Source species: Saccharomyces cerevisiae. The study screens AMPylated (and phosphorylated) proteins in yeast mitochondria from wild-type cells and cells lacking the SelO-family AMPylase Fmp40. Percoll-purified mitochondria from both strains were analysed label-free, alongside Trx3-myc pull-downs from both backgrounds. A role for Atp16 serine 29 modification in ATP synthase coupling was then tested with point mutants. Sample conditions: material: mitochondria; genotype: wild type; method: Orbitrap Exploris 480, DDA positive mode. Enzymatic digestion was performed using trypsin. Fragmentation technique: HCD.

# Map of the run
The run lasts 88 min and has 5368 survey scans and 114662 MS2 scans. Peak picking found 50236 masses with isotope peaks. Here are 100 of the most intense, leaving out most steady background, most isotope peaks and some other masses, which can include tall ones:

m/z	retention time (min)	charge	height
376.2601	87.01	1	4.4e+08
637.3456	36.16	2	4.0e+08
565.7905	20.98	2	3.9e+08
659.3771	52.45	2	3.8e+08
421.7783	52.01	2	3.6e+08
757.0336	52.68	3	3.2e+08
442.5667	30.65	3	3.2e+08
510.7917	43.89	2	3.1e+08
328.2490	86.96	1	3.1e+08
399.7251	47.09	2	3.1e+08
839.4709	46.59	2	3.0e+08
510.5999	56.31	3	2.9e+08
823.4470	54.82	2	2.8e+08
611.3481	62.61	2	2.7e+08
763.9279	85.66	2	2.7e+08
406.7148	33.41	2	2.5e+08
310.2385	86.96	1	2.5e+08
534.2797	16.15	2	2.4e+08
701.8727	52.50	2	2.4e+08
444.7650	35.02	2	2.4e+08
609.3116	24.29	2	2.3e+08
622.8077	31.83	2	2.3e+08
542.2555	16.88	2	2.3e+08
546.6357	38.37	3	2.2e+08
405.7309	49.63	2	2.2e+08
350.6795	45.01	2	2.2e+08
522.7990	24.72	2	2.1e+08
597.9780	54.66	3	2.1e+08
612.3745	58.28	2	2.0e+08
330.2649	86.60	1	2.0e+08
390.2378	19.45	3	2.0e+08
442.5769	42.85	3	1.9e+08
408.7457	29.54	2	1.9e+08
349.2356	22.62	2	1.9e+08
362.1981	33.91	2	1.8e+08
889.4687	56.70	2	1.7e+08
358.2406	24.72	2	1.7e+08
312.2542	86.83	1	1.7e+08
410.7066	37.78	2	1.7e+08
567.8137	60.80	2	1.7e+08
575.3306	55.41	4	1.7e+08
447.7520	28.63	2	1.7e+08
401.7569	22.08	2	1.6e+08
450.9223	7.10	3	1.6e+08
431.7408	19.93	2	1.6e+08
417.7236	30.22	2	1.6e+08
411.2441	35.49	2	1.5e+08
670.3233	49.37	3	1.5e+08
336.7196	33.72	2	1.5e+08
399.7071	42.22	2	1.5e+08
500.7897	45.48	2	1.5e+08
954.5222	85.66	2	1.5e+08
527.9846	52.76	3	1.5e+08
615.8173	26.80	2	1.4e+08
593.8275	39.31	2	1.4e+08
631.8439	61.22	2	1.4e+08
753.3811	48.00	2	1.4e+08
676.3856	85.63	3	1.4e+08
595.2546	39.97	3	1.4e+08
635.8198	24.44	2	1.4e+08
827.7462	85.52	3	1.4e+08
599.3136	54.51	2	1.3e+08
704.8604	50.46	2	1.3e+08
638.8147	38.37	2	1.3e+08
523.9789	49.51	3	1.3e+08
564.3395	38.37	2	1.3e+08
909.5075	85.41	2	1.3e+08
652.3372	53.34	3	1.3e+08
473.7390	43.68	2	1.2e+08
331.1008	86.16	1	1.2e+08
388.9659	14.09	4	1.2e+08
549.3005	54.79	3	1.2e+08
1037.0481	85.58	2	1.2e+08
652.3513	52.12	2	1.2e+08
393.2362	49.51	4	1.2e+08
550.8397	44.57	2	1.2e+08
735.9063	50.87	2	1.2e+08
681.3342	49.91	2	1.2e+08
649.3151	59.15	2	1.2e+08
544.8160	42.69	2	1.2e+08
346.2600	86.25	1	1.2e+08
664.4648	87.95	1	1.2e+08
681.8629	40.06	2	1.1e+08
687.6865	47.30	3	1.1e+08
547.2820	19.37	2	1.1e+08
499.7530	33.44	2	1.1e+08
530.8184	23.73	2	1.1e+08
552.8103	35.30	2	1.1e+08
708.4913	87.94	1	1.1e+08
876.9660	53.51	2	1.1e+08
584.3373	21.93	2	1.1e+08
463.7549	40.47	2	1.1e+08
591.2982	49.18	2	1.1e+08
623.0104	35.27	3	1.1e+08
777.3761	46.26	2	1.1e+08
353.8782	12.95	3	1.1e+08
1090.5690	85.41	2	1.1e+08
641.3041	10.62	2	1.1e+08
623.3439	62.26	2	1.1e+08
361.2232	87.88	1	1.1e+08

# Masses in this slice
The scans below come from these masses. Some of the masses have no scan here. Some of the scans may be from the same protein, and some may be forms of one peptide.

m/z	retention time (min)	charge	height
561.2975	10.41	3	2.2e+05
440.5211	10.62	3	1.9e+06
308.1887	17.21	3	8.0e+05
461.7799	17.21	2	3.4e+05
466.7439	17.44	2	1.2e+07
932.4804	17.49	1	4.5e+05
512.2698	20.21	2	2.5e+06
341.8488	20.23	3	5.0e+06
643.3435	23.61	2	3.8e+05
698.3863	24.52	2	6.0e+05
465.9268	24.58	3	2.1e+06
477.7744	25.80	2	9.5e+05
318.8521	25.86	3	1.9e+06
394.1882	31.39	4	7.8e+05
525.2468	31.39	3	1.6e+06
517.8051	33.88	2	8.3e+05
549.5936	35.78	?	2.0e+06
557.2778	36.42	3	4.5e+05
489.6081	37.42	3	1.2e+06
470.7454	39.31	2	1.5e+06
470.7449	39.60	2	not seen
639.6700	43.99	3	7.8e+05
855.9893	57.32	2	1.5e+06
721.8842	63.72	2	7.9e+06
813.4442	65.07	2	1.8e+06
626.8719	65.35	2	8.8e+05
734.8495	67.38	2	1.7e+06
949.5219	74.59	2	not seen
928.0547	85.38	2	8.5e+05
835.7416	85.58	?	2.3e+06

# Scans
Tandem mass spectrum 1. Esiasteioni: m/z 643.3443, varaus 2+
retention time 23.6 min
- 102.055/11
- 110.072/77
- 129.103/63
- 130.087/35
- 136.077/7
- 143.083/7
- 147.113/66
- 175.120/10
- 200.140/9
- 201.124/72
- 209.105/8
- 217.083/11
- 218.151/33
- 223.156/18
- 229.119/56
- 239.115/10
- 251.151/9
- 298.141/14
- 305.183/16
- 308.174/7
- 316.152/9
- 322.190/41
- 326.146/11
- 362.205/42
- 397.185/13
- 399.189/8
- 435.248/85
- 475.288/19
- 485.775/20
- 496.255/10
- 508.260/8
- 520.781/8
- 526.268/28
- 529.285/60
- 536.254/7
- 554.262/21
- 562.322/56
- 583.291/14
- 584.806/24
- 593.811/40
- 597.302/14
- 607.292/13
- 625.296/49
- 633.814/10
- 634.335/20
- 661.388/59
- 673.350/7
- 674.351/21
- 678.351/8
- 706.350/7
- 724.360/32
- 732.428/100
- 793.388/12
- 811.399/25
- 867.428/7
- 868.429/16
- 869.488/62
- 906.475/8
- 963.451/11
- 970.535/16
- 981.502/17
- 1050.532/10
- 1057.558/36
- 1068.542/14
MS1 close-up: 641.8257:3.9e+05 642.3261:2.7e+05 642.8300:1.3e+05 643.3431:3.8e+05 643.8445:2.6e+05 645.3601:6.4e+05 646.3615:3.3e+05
Proposed peptides: {"VESTHAVSIGSAK": 0.99}
Ion assignments:
102.055: immonium E
110.072: immonium H
129.103: y1-H2O
130.087: y1-NH3
147.113: y1
200.140: y2-H2O
201.124: a2
209.105: internal HA
217.083: internal ES
218.151: y2
229.119: b2
239.115: internal TH
298.141: b3-H2O
305.183: y3
308.174: internal HAV
316.152: b3
322.190: y7-H2O^2+
326.146: internal STH
362.205: y4
397.185: internal STHA
399.189: b4-H2O
435.248: y9^2+
475.288: y5
485.775: y10^2+
529.285: y11^2+
536.254: b5-H2O
554.262: b5
562.322: y6
584.806: y12-H2O^2+
593.811: y12^2+
597.302: a6
607.292: b6-H2O
625.296: b6
634.335: prec-H2O^2+
661.388: y7
706.350: b7-H2O
724.360: b7
732.428: y8
793.388: b8-H2O
811.399: b8
869.488: y9
906.475: b9-H2O
970.535: y10
981.502: b10
1050.532: b11-H2O
1057.558: y11
1068.542: b11

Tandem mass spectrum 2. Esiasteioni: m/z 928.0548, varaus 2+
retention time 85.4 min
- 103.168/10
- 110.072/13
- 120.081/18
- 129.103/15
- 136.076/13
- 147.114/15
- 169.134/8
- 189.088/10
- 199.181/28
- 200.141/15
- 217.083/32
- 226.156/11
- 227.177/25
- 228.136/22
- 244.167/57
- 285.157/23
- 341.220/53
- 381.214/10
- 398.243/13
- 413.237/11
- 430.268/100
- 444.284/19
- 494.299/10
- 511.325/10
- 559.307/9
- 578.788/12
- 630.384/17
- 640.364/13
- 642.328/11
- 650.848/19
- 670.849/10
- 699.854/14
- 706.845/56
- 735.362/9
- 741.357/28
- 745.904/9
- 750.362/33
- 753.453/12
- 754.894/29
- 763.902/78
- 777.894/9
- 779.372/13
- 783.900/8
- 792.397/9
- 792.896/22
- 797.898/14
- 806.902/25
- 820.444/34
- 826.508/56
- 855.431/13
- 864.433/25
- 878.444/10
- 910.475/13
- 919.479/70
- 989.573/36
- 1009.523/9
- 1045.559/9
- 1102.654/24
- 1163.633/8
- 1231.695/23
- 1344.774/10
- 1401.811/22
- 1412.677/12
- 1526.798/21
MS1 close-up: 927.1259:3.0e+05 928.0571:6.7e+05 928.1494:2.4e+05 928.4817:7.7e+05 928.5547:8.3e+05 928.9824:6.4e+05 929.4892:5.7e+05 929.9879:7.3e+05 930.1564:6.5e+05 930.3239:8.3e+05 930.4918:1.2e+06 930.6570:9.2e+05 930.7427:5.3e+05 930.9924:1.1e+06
Proposed peptides: {"LINLGLEIYPVSIPSVK": 0.99}
Ion assignments:
129.103: y1-H2O
136.076: immonium Y
147.114: y1
199.181: a2
227.177: b2
285.157: internal NLG
341.220: b3
398.243: internal INLG
413.237: y4-NH3
430.268: y4
494.299: b5-NH3
511.325: b5
630.384: y6
753.453: b7
826.508: y8
989.573: y9
1102.654: y10
1231.695: y11
1344.774: y12
1401.811: y13

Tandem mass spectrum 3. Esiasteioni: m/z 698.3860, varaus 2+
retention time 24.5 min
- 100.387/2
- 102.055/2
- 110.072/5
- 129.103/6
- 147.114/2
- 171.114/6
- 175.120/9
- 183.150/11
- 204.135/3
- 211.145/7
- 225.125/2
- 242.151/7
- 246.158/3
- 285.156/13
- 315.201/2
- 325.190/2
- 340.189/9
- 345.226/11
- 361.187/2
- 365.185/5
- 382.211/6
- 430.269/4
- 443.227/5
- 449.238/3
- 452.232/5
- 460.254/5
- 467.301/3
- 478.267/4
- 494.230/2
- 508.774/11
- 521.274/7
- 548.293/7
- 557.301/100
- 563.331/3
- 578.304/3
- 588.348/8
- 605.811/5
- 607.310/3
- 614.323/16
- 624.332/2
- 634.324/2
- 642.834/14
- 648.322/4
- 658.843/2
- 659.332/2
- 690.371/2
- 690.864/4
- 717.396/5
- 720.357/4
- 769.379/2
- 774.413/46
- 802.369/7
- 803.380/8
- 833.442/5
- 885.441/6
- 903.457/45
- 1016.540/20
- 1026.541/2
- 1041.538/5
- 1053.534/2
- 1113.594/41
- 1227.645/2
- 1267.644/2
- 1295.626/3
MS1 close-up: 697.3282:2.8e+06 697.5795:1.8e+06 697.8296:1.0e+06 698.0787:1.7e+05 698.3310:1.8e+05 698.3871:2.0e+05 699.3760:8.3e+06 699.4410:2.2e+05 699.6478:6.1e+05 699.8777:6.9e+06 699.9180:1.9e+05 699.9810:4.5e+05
Proposed peptides: {"LQIHAIAAETGSGK": 0.90}
Ion assignments:
102.055: immonium E
110.072: immonium H
129.103: y1-H2O
147.114: y1
204.135: y2
225.125: b2-NH3
242.151: b2
449.238: y5
521.274: y11^2+
563.331: b5
720.357: y8
833.442: y9
1041.538: y11

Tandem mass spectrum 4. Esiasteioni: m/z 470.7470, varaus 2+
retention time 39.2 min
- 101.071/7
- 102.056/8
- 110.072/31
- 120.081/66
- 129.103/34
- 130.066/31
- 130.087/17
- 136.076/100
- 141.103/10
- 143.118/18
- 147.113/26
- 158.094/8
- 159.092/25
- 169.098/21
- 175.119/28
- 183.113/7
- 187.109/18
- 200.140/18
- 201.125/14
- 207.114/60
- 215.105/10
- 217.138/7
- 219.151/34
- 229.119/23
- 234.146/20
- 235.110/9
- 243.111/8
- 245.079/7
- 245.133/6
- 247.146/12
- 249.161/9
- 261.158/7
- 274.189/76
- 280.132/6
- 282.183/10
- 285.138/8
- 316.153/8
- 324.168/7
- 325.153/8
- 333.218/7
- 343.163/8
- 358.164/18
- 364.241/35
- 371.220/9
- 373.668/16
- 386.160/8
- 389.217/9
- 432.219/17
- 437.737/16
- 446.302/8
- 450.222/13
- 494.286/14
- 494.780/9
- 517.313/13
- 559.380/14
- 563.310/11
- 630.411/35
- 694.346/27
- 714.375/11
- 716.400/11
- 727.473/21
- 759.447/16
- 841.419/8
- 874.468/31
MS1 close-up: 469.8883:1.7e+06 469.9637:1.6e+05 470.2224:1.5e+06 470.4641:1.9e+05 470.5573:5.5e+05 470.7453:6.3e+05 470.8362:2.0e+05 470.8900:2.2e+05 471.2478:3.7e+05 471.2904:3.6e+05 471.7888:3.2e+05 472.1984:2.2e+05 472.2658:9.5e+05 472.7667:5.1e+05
Proposed peptides: {"VFMLTDSK": 0.99}
Ion assignments:
120.081: immonium F
129.103: y1-H2O
130.087: y1-NH3
147.113: y1
219.151: a2
234.146: y2
247.146: b2
450.222: y4
563.310: y5
694.346: y6
841.419: y7

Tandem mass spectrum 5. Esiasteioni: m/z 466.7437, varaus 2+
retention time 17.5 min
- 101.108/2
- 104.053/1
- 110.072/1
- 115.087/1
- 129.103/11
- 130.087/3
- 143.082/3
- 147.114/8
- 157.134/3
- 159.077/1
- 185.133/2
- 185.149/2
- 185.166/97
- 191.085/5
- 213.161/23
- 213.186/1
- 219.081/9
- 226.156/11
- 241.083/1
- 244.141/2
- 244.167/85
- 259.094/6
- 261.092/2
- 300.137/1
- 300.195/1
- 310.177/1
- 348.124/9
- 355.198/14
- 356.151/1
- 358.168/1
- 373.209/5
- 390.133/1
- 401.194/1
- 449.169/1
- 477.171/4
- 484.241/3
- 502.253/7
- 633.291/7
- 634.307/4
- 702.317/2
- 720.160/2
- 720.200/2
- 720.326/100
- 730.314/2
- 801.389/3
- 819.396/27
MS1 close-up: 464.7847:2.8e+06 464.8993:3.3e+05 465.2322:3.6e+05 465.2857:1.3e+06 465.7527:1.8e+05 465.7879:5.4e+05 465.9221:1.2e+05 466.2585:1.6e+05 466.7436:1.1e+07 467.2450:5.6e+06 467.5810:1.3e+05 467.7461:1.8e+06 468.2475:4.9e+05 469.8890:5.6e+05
Proposed peptides: {"IVSMEEPK": 0.99}
Ion assignments:
101.108: immonium K
104.053: immonium M
129.103: y1-H2O
130.087: y1-NH3
147.114: y1
185.166: a2
191.085: internal SM-CO
213.161: b2
219.081: internal SM
226.156: y2-H2O
241.083: internal EE-H2O
244.167: y2
259.094: internal EE
261.092: internal ME
300.195: b3
348.124: internal SME
355.198: y3-H2O
373.209: y3
390.133: internal MEE
401.194: y7-H2O^2+
477.171: internal SMEE
484.241: y4-H2O
502.253: y4
633.291: y5
702.317: y6-H2O
720.326: y6
801.389: y7-H2O
819.396: y7

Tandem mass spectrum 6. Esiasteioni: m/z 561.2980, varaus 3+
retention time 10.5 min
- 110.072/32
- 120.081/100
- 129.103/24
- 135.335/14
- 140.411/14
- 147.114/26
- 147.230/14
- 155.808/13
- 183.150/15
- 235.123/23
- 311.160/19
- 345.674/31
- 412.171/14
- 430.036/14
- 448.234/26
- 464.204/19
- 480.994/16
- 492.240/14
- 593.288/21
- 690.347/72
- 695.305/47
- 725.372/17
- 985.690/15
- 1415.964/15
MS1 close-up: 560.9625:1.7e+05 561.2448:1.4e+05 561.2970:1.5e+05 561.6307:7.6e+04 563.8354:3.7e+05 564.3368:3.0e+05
Proposed peptides: {"HKGNSPLASVPTGSSNK as its M+1 isotope": 0.90}
Ion assignments:
110.072: immonium H
129.103: y1-H2O
147.114: y1
311.160: b6^2+
345.674: y7^2+
492.240: y5
593.288: y6
690.347: y7

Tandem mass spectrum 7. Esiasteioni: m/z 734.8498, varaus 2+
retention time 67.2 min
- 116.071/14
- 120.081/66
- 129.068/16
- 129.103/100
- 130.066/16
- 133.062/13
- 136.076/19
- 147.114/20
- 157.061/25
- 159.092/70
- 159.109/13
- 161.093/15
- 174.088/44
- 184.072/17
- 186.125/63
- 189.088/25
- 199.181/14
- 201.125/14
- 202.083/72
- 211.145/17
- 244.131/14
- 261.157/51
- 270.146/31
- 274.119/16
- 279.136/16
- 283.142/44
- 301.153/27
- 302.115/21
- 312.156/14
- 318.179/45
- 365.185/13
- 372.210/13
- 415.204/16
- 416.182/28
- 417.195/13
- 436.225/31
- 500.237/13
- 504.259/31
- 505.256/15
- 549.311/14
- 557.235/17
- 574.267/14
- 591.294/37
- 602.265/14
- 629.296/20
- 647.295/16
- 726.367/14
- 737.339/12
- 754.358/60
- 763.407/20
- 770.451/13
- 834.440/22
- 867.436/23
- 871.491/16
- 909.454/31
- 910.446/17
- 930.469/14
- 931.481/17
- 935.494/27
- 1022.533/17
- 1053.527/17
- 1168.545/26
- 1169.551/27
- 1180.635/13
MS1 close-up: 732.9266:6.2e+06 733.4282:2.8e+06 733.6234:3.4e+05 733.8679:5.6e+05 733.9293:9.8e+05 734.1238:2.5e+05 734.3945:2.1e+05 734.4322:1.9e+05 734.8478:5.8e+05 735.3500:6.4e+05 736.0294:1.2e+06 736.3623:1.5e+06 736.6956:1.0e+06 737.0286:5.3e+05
Proposed peptides: {"NSVDWIYSWGKN": 0.99}
Ion assignments:
133.062: y1
136.076: immonium Y
159.092: immonium W
174.088: a2
184.072: b2-H2O
186.125: internal GK
202.083: b2
244.131: y2-NH3
261.157: y2
274.119: internal SW
283.142: b3-H2O
301.153: b3
302.115: internal DW
318.179: y3
415.204: internal DWI
416.182: b4
504.259: y4
574.267: y5-NH3
591.294: y5
602.265: b5
737.339: y6-NH3
754.358: y6
867.436: y7
1053.527: y8
1168.545: y9
1169.551: y9 iso1

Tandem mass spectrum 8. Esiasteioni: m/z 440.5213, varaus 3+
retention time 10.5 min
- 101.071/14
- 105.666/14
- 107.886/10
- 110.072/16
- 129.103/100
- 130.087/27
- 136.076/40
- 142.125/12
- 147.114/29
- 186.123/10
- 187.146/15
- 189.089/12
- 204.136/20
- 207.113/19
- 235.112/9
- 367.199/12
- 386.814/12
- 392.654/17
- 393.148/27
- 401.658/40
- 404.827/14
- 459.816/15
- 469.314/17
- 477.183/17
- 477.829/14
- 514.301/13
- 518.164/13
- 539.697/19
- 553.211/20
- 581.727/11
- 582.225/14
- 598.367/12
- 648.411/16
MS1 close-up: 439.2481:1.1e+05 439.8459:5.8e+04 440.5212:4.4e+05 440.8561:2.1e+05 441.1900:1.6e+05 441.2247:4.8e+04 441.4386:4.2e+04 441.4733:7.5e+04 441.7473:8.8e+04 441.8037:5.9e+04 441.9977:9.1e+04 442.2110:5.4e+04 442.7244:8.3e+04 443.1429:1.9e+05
Proposed peptides: unidentified

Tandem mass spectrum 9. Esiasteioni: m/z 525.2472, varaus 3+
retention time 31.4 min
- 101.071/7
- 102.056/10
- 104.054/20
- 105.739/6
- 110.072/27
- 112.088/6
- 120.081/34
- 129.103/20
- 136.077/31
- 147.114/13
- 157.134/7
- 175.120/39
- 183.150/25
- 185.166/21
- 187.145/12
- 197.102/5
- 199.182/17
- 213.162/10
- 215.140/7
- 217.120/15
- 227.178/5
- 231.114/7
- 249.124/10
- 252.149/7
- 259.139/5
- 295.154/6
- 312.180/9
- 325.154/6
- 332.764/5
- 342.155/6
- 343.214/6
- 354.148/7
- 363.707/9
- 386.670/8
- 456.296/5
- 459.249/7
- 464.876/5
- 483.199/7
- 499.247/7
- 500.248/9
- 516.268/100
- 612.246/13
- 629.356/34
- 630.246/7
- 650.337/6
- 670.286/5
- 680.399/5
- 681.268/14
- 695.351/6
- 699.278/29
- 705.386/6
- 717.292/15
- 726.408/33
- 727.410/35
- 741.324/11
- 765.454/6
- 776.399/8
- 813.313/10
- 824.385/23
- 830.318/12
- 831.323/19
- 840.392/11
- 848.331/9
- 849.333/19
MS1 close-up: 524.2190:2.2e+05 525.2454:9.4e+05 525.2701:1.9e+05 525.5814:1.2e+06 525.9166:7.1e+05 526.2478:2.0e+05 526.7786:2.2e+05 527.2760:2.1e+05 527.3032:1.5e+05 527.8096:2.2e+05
Proposed peptides: {"EFSHESMPIGFHR": 0.99}
Ion assignments:
102.056: a1
104.054: immonium M
110.072: immonium H
112.088: immonium R-NH3
120.081: immonium F
175.120: y1
249.124: a2
295.154: y2-NH3
312.180: y2
363.707: y6^2+
459.249: y3
483.199: b4-H2O
499.247: y4-NH3
516.268: y4
612.246: b5-H2O
629.356: y5
699.278: b6-H2O
717.292: b6
726.408: y6
830.318: b7-H2O
848.331: b7

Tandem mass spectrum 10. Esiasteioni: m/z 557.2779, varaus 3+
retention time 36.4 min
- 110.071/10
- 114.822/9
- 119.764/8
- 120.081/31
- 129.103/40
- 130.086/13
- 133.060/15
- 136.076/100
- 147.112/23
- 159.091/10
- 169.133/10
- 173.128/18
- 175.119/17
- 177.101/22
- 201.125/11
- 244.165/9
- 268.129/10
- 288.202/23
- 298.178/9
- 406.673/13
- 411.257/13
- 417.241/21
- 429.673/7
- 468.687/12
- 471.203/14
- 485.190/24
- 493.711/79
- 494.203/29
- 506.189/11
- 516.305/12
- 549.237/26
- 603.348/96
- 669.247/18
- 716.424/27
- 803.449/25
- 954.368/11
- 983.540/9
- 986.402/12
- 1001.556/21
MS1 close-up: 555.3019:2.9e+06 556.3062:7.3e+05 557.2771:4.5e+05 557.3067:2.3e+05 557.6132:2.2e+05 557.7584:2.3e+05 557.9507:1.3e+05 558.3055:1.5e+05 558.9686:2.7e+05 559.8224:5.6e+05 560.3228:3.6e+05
Proposed peptides: {"YDM[Oxidation]KDPTSLSVELR": 0.99}
Ion assignments:
136.076: immonium Y
175.119: y1
288.202: y2
417.241: y3
468.687: b8-H2O^2+
506.189: internal DM[Oxidation]KD
516.305: y4
603.348: y5
669.247: b5
716.424: y6
803.449: y7
954.368: b8
983.540: y9-H2O
1001.556: y9

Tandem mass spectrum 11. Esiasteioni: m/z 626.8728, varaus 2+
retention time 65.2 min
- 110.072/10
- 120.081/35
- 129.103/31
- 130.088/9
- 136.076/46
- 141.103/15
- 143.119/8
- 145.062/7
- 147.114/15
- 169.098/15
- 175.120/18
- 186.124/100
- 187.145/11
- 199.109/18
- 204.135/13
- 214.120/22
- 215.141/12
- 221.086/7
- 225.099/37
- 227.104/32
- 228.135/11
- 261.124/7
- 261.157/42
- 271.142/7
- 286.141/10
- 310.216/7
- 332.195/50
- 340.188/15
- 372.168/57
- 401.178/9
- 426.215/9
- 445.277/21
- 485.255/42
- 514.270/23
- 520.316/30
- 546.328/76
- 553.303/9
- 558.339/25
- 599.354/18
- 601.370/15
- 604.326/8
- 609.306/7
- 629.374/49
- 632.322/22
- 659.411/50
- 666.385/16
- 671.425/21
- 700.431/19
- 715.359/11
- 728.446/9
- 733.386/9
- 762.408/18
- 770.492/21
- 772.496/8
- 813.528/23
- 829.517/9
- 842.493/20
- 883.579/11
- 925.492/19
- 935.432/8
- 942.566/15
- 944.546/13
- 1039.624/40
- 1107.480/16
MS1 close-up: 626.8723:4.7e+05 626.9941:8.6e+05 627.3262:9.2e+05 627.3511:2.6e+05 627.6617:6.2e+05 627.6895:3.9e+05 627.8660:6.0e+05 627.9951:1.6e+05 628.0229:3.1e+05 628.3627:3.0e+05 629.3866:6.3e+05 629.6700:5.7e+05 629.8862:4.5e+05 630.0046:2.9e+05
Proposed peptides: {"NVPEIVNLLNK": 0.99}
Ion assignments:
129.103: y1-H2O
130.088: y1-NH3
147.114: y1
186.124: a2
214.120: b2
261.157: y2
340.188: internal PEI
520.316: y9^2+
553.303: b5
601.370: y5
666.385: internal PEIVNL
700.431: y6
813.528: y7
942.566: y8
1039.624: y9

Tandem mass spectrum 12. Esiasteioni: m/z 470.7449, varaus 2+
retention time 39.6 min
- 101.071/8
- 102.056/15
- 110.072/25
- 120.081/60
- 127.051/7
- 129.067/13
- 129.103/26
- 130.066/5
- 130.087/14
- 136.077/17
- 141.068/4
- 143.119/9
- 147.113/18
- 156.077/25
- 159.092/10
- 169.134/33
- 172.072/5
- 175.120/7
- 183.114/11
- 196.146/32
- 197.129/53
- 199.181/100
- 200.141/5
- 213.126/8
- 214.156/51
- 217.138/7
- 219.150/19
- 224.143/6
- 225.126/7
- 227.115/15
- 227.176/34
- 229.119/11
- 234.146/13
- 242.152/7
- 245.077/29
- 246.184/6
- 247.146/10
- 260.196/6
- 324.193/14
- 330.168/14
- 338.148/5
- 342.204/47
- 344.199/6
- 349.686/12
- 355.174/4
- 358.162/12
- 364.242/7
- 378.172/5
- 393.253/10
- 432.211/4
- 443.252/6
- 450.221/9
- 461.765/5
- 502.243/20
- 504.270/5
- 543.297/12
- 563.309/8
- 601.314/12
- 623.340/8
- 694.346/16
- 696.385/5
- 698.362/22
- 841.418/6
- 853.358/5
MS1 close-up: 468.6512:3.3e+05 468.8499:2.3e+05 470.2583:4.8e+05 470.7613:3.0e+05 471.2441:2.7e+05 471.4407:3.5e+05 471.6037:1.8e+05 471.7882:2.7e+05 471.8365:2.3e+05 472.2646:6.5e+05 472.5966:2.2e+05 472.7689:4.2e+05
The same precursor as scan 4 and at about the same time. Recurring here: that scan's b2, y1, y2, y4, y5, y6 and y7.
Proposed peptides: {"VFMLTDSK": 0.99}
Ion assignments:
120.081: immonium F
129.103: y1-H2O
130.087: y1-NH3
147.113: y1
219.150: a2
234.146: y2
247.146: b2
432.211: y4-H2O
450.221: y4
563.309: y5
694.346: y6
841.418: y7

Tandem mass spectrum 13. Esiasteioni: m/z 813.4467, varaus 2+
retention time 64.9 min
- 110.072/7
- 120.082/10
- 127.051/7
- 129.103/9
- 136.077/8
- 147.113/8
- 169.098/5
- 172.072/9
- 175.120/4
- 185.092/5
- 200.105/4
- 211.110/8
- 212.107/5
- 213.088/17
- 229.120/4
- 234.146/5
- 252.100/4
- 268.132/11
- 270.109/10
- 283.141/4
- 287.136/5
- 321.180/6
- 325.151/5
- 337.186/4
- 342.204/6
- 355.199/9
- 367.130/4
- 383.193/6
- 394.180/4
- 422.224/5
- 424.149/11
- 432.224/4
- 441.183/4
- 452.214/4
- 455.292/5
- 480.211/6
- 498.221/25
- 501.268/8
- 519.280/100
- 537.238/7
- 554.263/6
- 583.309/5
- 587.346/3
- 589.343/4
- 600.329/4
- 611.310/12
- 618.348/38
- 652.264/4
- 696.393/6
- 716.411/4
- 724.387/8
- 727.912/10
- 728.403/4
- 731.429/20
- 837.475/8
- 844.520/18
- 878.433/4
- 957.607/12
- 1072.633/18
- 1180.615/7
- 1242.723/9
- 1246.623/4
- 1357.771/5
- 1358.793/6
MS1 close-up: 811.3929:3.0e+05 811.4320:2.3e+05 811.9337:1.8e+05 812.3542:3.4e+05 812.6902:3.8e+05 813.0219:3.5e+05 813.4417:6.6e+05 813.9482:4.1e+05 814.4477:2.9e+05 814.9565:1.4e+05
Proposed peptides: {"GNPDGLDLLIVPTSSK": 0.50, "GNPDGLDILIVPTSSK": 0.50}
Ion assignments (first sequence):
129.103: y1-H2O
147.113: y1
172.072: b2
185.092: internal PD-CO
213.088: internal PD
229.120: internal LD
234.146: y2
252.100: b3-NH3
270.109: internal PDG
321.180: y3
342.204: internal LDL
367.130: b4-NH3
383.193: internal PDGL
422.224: y4
424.149: b5-NH3
455.292: internal LDLL
498.221: internal PDGLD
501.268: y5-H2O
519.280: y5
537.238: b6-NH3
554.263: b6
600.329: y6-H2O
611.310: internal PDGLDL
618.348: y6
652.264: b7-NH3
727.912: y14^2+
731.429: y7
844.520: y8
878.433: b9-NH3
957.607: y9
1072.633: y10
1242.723: y12
1357.771: y13

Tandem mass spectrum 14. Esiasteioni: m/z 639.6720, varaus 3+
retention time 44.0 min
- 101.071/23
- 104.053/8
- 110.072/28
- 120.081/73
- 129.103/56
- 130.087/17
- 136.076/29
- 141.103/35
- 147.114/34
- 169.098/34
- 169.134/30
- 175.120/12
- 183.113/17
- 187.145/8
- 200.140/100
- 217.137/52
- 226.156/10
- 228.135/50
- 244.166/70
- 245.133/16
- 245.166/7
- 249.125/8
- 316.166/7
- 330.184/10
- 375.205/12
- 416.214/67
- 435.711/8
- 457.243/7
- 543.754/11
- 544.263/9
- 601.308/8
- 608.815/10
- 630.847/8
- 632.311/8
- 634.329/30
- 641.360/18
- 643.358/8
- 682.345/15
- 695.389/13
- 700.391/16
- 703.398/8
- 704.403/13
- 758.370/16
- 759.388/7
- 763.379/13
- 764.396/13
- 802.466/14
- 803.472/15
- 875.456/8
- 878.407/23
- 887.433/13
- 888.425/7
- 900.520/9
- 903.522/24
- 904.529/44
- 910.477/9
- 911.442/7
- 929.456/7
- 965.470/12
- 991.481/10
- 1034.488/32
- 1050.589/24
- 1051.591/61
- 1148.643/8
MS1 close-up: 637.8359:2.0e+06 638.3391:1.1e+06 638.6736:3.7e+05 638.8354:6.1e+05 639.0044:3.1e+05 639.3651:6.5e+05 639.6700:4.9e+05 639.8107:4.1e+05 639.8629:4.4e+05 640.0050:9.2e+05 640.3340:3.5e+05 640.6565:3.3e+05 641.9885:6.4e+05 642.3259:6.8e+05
Proposed peptides: {"PAFQTSHTFSIGSQALPK": 0.99}
Ion assignments:
101.071: immonium Q
110.072: immonium H
120.081: immonium F
129.103: y1-H2O
130.087: y1-NH3
141.103: a2
147.114: y1
169.098: b2
226.156: y2-H2O
244.166: y2
316.166: b3
435.711: b8^2+
543.754: b10-H2O^2+
632.311: b6
643.358: y12^2+
900.520: y9
910.477: y17^2+
1148.643: y11

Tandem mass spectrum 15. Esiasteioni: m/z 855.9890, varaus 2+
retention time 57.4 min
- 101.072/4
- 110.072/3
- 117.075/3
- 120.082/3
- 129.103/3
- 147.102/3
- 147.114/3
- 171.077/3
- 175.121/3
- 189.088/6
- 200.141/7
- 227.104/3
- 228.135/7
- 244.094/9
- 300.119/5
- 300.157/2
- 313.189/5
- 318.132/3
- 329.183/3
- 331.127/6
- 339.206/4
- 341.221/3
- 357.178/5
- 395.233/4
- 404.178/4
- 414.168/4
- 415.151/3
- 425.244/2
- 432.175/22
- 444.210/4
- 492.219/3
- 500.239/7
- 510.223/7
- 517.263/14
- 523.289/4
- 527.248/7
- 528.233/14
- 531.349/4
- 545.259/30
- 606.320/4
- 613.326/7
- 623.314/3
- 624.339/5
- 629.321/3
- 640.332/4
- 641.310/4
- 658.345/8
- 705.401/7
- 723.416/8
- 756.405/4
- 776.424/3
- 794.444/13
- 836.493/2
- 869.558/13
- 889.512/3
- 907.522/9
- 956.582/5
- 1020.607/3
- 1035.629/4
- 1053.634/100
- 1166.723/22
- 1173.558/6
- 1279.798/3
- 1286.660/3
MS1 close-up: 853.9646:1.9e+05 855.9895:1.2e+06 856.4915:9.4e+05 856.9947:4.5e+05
Proposed peptides: {"TSENIIPSPIQTVAIK": 0.99}
Ion assignments:
101.072: immonium Q
129.103: y1-H2O
147.114: y1
171.077: b2-H2O
189.088: b2
200.141: internal NI-CO
228.135: internal NI
244.094: internal EN
300.119: b3-H2O
318.132: b3
329.183: internal QTV
331.127: internal SEN
339.206: internal PIQ
341.221: internal NII
357.178: internal ENI
395.233: internal IPSP
404.178: a4
414.168: b4-H2O
415.151: b4-NH3
432.175: b4
444.210: internal SENI
517.263: a5
523.289: internal PSPIQ
527.248: b5-H2O
528.233: b5-NH3
531.349: y5
545.259: b5
624.339: internal PSPIQT
640.332: b6-H2O
641.310: b6-NH3
658.345: b6
869.558: y8
956.582: y9
1035.629: y10-H2O
1053.634: y10
1166.723: y11
1279.798: y12

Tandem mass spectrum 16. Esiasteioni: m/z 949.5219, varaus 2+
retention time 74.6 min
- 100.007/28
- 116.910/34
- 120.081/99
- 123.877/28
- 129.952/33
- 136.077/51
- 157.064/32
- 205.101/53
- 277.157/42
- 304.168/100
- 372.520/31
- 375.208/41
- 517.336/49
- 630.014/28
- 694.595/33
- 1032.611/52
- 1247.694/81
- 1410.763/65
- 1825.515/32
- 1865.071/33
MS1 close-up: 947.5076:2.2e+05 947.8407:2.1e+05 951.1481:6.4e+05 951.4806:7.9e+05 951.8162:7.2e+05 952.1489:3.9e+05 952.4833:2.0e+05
Proposed peptides: {"FGVIAYSQSLDTVGILSK": 0.90}
Ion assignments:
120.081: immonium F
136.077: immonium Y
205.101: b2
304.168: b3
517.336: y5
1032.611: y10
1247.694: y12
1410.763: y13

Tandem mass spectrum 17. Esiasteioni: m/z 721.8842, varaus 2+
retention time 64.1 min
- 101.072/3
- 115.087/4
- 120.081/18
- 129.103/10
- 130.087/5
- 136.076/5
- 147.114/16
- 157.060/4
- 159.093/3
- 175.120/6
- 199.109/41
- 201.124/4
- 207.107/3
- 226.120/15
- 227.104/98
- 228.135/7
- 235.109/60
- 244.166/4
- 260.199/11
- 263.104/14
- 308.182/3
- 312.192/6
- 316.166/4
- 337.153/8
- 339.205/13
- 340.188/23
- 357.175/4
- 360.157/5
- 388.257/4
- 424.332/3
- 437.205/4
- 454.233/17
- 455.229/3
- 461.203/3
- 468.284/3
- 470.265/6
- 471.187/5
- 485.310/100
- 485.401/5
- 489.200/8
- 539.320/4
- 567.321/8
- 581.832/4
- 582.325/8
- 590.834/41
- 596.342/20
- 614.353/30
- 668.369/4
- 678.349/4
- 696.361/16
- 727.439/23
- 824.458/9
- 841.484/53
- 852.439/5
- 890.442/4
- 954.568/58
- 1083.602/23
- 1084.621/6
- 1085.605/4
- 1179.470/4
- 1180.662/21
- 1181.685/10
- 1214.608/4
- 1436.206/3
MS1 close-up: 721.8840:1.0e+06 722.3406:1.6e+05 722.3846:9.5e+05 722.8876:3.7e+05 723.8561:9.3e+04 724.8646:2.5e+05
Proposed peptides: {"DFPEINIEPQLK": 0.99}
Ion assignments:
101.072: immonium Q
120.081: immonium F
129.103: y1-H2O
130.087: y1-NH3
147.114: y1
199.109: internal PE-CO
226.120: internal PQ
227.104: internal PE
228.135: internal IN
235.109: a2
260.199: y2
263.104: b2
339.205: internal PQL
340.188: internal PEI
360.157: b3
388.257: y3
454.233: internal PEIN
461.203: a4
468.284: y4-NH3
470.265: internal EINI
471.187: b4-H2O
485.310: y4
489.200: b4
581.832: y10-H2O^2+
582.325: y10-NH3^2+
590.834: y10^2+
596.342: y5-H2O
614.353: y5
696.361: internal PEINIE
727.439: y6
824.458: y7-NH3
841.484: y7
954.568: y8
1083.602: y9
1180.662: y10

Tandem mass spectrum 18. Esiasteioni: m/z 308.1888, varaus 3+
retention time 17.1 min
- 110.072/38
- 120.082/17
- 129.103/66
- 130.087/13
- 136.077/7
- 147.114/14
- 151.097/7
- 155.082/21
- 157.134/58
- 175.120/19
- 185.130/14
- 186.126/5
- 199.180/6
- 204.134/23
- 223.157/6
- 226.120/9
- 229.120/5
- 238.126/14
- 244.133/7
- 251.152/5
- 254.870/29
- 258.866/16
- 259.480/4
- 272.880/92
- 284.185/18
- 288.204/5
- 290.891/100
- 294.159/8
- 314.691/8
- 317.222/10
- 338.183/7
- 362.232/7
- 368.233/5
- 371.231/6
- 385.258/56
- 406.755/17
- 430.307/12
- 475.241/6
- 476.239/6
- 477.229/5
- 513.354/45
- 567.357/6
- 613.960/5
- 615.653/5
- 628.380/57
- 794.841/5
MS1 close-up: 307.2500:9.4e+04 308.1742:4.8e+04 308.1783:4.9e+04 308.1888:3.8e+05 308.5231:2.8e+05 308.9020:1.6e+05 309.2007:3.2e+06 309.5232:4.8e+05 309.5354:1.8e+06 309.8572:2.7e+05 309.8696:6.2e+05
Proposed peptides: {"QAGVHILGK": 0.99}
Ion assignments:
110.072: immonium H
129.103: y1-H2O
130.087: y1-NH3
147.114: y1
186.126: y2-H2O
204.134: y2
238.126: b5-H2O^2+
284.185: y5^2+
317.222: y3
338.183: b4-H2O
362.232: y7^2+
430.307: y4
475.241: b5-H2O
567.357: y5

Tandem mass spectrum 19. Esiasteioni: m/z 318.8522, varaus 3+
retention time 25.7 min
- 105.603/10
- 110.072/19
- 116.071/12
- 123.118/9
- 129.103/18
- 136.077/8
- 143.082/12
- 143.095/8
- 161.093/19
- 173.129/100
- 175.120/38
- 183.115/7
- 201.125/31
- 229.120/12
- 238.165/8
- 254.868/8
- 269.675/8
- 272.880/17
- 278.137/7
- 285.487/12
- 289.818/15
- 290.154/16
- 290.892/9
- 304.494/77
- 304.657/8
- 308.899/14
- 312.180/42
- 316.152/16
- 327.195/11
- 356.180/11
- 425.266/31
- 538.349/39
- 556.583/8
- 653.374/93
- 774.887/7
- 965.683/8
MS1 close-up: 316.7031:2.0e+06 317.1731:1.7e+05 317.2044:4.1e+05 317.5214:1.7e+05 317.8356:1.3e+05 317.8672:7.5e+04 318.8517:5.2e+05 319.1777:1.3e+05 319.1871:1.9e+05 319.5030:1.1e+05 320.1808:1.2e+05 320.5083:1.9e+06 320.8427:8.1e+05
Proposed peptides: {"TSIDLIHR": 0.99}
Ion assignments:
110.072: immonium H
161.093: a2
175.120: y1
269.675: y4^2+
312.180: y2
316.152: internal SID
327.195: y5^2+
425.266: y3
538.349: y4
653.374: y5

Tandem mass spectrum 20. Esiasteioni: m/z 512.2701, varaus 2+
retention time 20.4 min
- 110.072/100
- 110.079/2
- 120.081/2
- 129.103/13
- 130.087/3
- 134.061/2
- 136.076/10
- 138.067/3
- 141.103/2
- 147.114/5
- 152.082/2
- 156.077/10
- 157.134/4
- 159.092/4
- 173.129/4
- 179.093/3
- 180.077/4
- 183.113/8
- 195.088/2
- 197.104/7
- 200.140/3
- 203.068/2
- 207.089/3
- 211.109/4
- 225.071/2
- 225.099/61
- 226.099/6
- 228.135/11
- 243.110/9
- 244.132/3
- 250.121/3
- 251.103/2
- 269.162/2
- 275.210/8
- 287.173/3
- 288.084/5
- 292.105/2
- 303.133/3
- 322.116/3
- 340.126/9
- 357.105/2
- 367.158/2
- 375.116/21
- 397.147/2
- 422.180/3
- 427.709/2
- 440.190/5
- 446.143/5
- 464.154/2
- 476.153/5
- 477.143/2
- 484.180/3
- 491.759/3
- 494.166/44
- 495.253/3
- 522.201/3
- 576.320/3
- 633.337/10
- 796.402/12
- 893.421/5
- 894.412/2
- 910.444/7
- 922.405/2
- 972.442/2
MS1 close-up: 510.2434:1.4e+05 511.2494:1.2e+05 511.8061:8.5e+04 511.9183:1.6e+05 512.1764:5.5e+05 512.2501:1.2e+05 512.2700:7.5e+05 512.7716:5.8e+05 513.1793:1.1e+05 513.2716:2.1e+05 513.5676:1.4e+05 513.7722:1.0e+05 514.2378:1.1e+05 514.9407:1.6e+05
Proposed peptides: {"LNYGWDKK": 0.99}
Ion assignments:
129.103: y1-H2O
130.087: y1-NH3
136.076: immonium Y
147.114: y1
159.092: immonium W
200.140: a2
211.109: b2-NH3
228.135: b2
275.210: y2
576.320: y4
633.337: y5
796.402: y6
893.421: y7-NH3
910.444: y7

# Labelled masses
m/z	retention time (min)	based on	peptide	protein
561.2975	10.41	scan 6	HKGNSPLASVPTGSSNK as its M+1 isotope	MRH4
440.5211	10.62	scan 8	unassigned	-
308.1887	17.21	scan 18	QAGVHILGK	HER2
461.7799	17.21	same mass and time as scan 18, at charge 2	QAGVHILGK	HER2
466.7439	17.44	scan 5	IVSMEEPK	CIR1
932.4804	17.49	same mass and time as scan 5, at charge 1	IVSMEEPK	CIR1
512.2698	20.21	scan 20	LNYGWDKK	TOM40
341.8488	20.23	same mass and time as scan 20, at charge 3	LNYGWDKK	TOM40
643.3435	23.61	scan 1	VESTHAVSIGSAK	CIR1
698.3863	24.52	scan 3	LQIHAIAAETGSGK	MRH4
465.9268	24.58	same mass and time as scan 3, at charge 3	LQIHAIAAETGSGK	MRH4
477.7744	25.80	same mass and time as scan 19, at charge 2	TSIDLIHR	MRH4
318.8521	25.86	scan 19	TSIDLIHR	MRH4
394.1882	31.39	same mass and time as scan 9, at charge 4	EFSHESMPIGFHR	HER2
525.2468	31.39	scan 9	EFSHESMPIGFHR	HER2
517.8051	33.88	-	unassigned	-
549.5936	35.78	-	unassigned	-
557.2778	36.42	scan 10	YDM[Oxidation]KDPTSLSVELR	HER2
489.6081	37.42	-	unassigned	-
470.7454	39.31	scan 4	VFMLTDSK	MRH4
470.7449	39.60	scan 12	VFMLTDSK	MRH4
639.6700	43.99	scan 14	PAFQTSHTFSIGSQALPK	TOM40
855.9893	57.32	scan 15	TSENIIPSPIQTVAIK	MRH4
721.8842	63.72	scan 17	DFPEINIEPQLK	CIR1
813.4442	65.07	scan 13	GNPDGLDLLIVPTSSK (I or L uncertain)	HER2
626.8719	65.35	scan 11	NVPEIVNLLNK	MRH4
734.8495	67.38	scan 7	NSVDWIYSWGKN	MIC12
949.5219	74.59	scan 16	FGVIAYSQSLDTVGILSK	HER2
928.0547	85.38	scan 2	LINLGLEIYPVSIPSVK	HER2
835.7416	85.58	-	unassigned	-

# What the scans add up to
- Scans 1, 5 and 17: 3 peptides of Probable electron transfer flavoprotein subunit beta (CIR1, P42940). These scans cover residues 63-75 and 218-237 of its 261 residues.
- Scans 2, 9, 10, 13, 16 and 18: 6 peptides of Glutamyl-tRNA(Gln) amidotransferase subunit A, mitochondrial (HER2, Q03557). These scans cover residues 86-94, 177-194, 209-222, 242-254, 263-279 and 380-395 of its 464 residues.
- Scans 3, 4, 6, 11, 12, 15 and 19: 6 peptides of ATP-dependent RNA helicase MRH4, mitochondrial (MRH4, P53166). These scans cover residues 34-50, 131-146, 157-170, 400-410, 515-522 and 535-542 of its 561 residues.
- Scans 14 and 20: 2 peptides of Mitochondrial import receptor subunit TOM40 (TOM40, P23644). These scans cover residues 96-113 and 141-148 of its 387 residues.